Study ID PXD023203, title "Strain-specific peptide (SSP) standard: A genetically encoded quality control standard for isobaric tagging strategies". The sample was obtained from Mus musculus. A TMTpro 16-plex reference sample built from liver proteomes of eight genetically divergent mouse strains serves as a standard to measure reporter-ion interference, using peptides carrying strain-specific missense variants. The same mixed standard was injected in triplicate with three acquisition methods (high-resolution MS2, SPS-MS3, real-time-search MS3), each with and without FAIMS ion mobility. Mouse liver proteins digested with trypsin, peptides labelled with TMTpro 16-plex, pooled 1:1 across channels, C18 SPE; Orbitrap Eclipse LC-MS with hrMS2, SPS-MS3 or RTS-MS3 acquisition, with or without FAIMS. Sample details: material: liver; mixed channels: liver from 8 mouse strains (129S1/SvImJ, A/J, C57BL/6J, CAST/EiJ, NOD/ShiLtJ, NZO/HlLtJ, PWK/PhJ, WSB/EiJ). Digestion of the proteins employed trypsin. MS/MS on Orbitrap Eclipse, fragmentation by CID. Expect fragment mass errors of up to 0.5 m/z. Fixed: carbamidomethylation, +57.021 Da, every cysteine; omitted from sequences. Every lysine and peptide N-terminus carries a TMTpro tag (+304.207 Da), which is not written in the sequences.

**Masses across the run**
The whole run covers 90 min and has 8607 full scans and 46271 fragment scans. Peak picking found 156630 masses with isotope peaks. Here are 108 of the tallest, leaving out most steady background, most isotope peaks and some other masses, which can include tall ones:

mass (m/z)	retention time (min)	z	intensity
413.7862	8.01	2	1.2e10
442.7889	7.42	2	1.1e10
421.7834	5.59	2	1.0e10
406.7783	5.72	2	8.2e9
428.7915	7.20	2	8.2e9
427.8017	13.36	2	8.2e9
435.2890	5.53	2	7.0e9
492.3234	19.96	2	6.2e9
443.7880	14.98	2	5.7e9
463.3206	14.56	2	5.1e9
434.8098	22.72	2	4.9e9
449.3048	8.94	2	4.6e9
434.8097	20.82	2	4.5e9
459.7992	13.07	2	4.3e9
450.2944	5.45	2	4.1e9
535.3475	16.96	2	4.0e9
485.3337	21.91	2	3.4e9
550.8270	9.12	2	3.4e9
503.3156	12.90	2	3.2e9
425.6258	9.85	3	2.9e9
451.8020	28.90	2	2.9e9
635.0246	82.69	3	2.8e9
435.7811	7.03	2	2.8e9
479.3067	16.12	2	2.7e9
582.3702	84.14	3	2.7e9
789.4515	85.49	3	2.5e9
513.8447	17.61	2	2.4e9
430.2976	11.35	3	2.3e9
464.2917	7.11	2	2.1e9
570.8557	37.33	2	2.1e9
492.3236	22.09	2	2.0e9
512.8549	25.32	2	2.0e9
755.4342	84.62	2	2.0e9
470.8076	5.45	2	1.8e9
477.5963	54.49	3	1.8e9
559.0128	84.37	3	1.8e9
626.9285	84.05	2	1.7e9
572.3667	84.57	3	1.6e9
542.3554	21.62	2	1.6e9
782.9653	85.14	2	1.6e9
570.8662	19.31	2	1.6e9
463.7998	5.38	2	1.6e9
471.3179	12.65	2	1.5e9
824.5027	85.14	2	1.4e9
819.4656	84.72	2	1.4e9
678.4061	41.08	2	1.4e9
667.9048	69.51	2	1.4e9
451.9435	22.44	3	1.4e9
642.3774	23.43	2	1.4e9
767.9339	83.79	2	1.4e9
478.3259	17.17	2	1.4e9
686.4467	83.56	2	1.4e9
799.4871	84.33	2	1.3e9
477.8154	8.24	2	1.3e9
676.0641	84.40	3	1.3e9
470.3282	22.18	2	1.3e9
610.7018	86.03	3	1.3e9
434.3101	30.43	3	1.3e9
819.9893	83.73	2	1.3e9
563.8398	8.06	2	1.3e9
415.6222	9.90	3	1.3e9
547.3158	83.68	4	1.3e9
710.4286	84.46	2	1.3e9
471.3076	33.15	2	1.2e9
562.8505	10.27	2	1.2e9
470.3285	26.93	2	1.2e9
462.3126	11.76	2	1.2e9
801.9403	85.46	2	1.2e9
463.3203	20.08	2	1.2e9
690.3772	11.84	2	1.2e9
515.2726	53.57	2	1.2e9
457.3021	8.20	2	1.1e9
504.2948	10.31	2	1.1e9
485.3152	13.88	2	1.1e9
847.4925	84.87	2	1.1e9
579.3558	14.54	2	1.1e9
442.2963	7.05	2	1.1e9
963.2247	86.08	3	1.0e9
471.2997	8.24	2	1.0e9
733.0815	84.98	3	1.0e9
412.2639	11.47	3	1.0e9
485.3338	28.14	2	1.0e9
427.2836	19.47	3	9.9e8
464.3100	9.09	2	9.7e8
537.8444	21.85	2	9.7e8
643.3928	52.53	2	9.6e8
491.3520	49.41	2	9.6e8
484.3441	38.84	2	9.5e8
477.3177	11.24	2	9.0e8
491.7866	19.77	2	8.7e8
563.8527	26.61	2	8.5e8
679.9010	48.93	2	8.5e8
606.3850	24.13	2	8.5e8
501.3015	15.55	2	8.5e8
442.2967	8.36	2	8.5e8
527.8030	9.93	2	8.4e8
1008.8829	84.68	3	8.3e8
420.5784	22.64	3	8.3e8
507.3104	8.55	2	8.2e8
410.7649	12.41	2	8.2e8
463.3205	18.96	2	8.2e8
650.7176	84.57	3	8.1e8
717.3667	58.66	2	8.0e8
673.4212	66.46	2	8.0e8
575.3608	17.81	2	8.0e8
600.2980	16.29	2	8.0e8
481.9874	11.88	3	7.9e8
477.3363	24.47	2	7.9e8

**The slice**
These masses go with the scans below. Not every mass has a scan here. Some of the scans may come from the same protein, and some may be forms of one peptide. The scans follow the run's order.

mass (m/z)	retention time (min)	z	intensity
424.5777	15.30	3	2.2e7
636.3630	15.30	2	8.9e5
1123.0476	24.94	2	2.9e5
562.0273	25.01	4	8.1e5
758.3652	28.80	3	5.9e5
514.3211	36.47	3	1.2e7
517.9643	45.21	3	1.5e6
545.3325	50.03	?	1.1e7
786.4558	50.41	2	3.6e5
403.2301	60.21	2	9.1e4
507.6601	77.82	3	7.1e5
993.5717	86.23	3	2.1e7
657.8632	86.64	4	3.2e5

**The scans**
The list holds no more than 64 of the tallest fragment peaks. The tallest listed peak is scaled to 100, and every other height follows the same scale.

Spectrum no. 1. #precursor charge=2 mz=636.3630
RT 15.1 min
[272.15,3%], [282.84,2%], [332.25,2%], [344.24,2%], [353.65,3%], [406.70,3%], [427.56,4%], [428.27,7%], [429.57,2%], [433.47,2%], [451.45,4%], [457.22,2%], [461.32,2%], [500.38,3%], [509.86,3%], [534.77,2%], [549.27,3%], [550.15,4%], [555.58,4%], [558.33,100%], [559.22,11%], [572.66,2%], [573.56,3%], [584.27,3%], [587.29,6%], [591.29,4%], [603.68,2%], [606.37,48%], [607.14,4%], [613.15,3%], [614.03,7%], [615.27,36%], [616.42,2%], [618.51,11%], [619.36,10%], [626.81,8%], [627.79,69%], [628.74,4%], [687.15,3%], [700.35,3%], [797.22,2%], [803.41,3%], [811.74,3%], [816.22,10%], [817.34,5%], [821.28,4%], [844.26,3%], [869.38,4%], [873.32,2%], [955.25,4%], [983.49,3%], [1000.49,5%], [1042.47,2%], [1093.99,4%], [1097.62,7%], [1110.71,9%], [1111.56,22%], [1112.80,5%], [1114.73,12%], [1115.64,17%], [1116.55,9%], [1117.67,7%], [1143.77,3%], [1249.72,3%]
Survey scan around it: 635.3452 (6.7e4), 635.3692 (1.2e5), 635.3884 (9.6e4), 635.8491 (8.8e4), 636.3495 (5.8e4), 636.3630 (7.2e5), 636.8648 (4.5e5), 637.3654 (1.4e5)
Peptide matches:
* GVYGYRPR: fairly high
Interpreted peaks: precursor-H2O++ = 627.79 | b3-H2O = 606.37 | y3 = 428.27 | b7 = 1097.62 | b6 = 1000.49 | y4 = 591.29 | y2 = 272.15 | b6-NH3 = 983.49 | b2 = 461.32

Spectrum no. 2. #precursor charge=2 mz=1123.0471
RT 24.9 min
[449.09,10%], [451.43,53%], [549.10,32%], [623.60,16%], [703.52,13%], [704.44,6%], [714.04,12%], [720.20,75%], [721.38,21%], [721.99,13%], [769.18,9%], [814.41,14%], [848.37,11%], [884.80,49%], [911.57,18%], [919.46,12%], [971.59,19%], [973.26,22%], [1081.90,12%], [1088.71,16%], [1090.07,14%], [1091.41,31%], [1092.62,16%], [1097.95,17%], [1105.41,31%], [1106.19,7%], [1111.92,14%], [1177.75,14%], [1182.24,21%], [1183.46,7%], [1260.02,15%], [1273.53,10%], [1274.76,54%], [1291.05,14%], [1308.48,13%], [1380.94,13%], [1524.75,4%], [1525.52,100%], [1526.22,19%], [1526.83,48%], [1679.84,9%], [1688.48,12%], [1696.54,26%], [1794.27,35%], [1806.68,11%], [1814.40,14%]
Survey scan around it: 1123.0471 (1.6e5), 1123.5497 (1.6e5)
Peptide matches:
* EDGDYSPNGSAQPGDK: high
Interpreted peaks: b12 = 1525.52 | y4 = 720.20 | y10 = 1274.76 | y1 = 451.43 | b5 = 884.80 | b2 = 549.10 | b6 = 971.59 | y3 = 623.60 | y9 = 1177.75 | b4-H2O or y4-NH3 = 703.52 | b10-H2O = 1308.48 | y6 = 919.46 | y5 = 848.37 | b14 = 1679.84 | y12 = 1524.75

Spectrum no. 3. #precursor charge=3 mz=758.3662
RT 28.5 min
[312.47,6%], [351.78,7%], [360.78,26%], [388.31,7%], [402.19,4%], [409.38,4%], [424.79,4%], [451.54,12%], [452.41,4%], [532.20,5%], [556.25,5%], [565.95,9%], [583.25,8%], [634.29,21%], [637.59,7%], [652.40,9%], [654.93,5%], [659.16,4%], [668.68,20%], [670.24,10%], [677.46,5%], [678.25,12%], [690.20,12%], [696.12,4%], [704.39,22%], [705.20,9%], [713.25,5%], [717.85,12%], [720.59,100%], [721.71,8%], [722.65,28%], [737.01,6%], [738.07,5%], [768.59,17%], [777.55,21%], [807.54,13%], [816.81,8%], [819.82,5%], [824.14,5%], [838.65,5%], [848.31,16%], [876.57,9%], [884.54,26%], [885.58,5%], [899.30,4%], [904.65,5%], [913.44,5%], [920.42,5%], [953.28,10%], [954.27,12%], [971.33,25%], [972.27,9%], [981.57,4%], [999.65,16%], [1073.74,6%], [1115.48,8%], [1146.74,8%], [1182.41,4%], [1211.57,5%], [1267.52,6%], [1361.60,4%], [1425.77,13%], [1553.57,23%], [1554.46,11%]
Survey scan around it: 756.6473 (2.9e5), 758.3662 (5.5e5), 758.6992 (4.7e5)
Relative to scan 2, this peptide measures about 28.00 Da heavier. Shared peaks include scan 2's b5, y1 and y4. Moved by the same mass: that scan's b6 to 999.65, b12 to 1553.57.
Peptide matches:
* EDGDYS(fo)PNGSAQPGDK: medium
* EDGDYSPNGS(fo)AQPGDK: very low
Interpreted peaks (best match): y4 = 720.59 | b5 = 884.54 | y4++ = 360.78 | b12 = 1553.57 | b11-H2O++ or b4-NH3 = 704.39 | b9++ = 634.29 | b6 = 999.65 | b11 = 1425.77 | b10++ = 678.25 | y1 = 451.54 | b12 13C = 1554.46 | y4 13C = 721.71 | b9 = 1267.52 | y3++ = 312.47 | b5 13C = 885.58 | y15++ = 920.42 | b6-H2O = 981.57 | y5++ = 424.79 | y1 13C = 452.41

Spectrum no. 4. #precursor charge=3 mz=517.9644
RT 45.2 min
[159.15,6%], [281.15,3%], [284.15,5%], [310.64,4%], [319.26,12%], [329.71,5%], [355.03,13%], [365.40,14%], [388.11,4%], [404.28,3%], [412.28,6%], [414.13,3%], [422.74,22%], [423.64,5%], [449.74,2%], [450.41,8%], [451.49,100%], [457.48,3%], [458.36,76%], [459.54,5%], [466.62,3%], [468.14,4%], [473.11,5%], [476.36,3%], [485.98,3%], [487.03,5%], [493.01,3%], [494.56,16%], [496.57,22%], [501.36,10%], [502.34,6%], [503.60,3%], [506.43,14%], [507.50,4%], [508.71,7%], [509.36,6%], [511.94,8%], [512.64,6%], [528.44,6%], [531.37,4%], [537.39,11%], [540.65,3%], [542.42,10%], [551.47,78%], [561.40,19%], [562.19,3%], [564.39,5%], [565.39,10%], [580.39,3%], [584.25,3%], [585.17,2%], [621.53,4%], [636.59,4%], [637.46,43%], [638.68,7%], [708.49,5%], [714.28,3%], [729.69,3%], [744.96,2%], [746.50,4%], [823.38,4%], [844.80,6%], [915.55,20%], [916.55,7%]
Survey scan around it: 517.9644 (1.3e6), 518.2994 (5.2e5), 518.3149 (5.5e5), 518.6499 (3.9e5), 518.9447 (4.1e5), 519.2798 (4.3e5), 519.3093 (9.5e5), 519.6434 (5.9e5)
Peptide matches:
* GAQPADAWK: high
Interpreted peaks: y1 = 451.49 | b8++ = 551.47 | b7++ = 458.36 | y2 = 637.46 | y6++ = 496.57 | b6++ = 422.74 | b7 = 915.55 | b3 = 561.40 | b5++ = 365.40 | y3++ = 355.03 | y2++ = 319.26 | b8-H2O++ = 542.42 | precursor-H2O+++ = 511.94 | b7 13C = 916.55 | imm. W = 159.15 | y4++ = 412.28 | b4++ = 329.71 | y3 = 708.49

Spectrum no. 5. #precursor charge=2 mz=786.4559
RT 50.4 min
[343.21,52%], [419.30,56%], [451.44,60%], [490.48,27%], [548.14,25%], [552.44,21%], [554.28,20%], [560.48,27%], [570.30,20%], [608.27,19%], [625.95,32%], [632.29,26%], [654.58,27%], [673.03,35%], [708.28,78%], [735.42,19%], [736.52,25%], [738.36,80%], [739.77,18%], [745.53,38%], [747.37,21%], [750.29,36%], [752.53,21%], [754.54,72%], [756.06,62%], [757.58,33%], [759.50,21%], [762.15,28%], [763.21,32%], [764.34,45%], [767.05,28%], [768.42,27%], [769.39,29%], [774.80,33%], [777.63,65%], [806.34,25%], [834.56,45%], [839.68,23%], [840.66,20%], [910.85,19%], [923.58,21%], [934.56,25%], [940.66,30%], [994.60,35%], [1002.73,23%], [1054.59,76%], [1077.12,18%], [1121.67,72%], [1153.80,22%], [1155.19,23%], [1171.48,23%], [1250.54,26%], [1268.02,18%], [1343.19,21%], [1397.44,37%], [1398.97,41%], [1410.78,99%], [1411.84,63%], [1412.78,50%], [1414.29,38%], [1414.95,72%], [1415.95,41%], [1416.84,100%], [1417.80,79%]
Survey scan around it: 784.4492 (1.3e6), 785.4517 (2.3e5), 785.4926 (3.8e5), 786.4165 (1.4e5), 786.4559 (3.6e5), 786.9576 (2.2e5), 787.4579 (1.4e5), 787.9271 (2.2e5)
Peptide matches:
* NVNTTWTK: high
Interpreted peaks: y3 = 738.36 | y6 = 1054.59 | b7 = 1121.67 | precursor-H2O++ = 777.63 | y1 = 451.44 | b1 = 419.30 | b5 = 834.56 | y5 = 940.66 | a2 = 490.48 | b3 = 632.29 | y4 = 839.68 | y7 = 1153.80 | y2 = 552.44 | y5-NH3 = 923.58

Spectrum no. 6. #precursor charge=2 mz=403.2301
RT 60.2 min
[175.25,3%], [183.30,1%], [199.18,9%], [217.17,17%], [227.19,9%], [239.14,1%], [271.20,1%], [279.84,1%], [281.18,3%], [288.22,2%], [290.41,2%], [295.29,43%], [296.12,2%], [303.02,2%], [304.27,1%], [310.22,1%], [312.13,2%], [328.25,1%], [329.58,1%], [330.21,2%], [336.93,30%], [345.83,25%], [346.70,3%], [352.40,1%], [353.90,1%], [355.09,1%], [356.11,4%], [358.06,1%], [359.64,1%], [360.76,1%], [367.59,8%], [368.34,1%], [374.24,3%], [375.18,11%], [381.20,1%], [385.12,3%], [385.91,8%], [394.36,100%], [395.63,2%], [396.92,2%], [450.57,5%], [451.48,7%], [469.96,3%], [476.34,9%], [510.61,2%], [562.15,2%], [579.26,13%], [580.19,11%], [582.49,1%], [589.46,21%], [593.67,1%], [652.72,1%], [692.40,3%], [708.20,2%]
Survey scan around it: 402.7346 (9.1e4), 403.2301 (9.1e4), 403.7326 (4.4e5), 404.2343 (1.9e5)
Peptide matches: no confident match

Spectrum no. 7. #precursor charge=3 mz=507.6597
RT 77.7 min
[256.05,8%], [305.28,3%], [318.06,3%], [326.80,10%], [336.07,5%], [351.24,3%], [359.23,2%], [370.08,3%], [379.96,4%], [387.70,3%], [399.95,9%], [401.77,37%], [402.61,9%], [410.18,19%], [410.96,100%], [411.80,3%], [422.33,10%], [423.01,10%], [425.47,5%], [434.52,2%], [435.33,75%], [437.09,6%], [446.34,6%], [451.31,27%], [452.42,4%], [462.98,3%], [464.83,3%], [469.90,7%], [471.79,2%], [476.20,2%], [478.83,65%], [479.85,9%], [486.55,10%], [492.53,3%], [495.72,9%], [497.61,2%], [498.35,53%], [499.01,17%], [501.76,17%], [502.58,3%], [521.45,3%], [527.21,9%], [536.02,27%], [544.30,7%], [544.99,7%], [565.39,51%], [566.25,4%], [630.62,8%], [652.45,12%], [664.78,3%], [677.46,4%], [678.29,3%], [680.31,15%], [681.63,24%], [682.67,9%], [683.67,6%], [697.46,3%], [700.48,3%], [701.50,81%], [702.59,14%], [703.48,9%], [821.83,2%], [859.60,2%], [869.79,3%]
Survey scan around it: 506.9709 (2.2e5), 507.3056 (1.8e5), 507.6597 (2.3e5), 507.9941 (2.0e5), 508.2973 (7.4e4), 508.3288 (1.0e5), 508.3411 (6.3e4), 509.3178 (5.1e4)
Peptide matches:
* LLVAPASGGK: high
Interpreted peaks: y6++ = 410.96 | b4 = 701.50 | b6++ = 435.33 | b7++ = 478.83 | b8-H2O++ = 498.35 | y3 = 565.39 | y6-H2O++ = 401.77 | y1 = 451.31 | b9++ = 536.02 | precursor-H2O+++ = 501.76 | b4 13C = 702.59 | y4 = 652.45 | y4++ = 326.80 | y8++ = 495.72 | b5++ = 399.95 | y7++ = 446.34 | y3 13C = 566.25 | y1 13C = 452.42

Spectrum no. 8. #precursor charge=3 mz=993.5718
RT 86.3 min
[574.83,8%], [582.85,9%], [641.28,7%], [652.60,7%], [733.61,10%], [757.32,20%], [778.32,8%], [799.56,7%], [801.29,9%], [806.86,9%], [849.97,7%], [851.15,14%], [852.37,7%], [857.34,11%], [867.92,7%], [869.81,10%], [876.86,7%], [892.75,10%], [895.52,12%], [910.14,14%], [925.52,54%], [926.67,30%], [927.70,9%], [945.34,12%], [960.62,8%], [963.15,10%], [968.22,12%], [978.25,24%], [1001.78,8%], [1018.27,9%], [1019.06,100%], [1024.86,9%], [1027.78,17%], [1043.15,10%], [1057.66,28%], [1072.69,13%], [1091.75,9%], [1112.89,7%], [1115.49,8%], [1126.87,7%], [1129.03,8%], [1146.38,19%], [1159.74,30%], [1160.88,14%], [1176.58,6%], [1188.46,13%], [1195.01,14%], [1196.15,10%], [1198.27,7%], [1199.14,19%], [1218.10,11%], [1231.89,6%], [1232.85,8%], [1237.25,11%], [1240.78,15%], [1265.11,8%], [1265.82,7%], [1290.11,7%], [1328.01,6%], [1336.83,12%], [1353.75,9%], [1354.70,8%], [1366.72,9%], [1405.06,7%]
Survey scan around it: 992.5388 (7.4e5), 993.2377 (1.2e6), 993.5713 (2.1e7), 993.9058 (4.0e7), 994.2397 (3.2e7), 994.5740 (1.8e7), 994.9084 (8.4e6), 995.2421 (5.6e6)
Peptide matches:
* AAQINPLFPGQALLDTVPEIQALVR: fairly high
Interpreted peaks: b17-H2O++ = 1019.06 | y8 = 925.52 | y8 13C = 926.67 | b8 = 1159.74 | b16++ = 978.25 | b12++ = 757.32 | y21++ = 1146.38 | b17++ = 1027.78 | y11 = 1240.78 | b8 13C = 1160.88 | b20-H2O++ = 1188.46 | y12 = 1353.75 | y9 = 1024.86 | y12 13C = 1354.70

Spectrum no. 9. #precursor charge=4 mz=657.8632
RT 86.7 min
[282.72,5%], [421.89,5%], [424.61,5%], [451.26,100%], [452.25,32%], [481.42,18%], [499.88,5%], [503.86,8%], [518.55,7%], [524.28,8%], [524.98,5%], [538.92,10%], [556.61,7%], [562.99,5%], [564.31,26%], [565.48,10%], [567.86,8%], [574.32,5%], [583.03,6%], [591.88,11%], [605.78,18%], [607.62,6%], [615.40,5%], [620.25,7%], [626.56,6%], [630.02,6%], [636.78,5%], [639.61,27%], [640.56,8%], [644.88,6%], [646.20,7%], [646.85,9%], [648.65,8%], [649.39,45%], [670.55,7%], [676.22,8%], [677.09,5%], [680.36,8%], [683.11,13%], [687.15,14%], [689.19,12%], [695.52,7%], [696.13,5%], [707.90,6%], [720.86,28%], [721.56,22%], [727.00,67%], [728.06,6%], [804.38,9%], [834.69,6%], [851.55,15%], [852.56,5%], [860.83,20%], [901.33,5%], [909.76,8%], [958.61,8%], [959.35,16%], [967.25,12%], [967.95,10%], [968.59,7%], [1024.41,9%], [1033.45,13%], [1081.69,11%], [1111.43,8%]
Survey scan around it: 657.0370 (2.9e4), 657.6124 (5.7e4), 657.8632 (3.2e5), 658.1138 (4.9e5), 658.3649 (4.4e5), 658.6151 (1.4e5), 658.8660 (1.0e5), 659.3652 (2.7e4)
Peptide matches:
* DAEEVISQTIDTIVDMIK: fairly high
Interpreted peaks: y1 = 451.26 | y10++ = 727.00 | y1 13C = 452.25 | b9++ = 639.61 | y2 = 564.31 | b13++ = 860.83 | b6++ = 481.42 | b13-H2O++ = 851.55 | b10-H2O++ = 687.15 | b16++ = 1033.45 | y2 13C = 565.48 | b15++ = 967.95 | b12++ = 804.38 | y9++ = 676.22 | y5 or b14++ = 909.76 | y3 = 695.52 | b3 = 620.25 | y12++ = 834.69 | y2++ = 282.72

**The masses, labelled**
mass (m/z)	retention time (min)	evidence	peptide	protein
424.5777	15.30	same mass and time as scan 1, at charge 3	GVYGYRPR	Dhtkd1
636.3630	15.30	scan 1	GVYGYRPR	Dhtkd1
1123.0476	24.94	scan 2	EDGDYSPNGSAQPGDK	Dhtkd1
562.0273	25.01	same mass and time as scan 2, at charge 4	EDGDYSPNGSAQPGDK	Dhtkd1
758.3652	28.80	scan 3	EDGDYS(fo)PNGSAQPGDK (site uncertain)	Dhtkd1
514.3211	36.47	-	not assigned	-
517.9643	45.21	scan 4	GAQPADAWK	Gch1
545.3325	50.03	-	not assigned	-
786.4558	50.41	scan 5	NVNTTWTK	Utrn
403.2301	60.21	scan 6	not assigned	-
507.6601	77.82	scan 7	LLVAPASGGK	Col14a1
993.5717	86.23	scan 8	AAQINPLFPGQALLDTVPEIQALVR	Dhtkd1
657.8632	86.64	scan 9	DAEEVISQTIDTIVDMIK	Col6a1

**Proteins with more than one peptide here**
- Scans 1, 2, 3 and 8: 3 peptides of 2-oxoadipate dehydrogenase complex component E1 (Dhtkd1, A2ATU0). These scans cover residues 30-37, 71-95 and 310-325 of its 921 residues.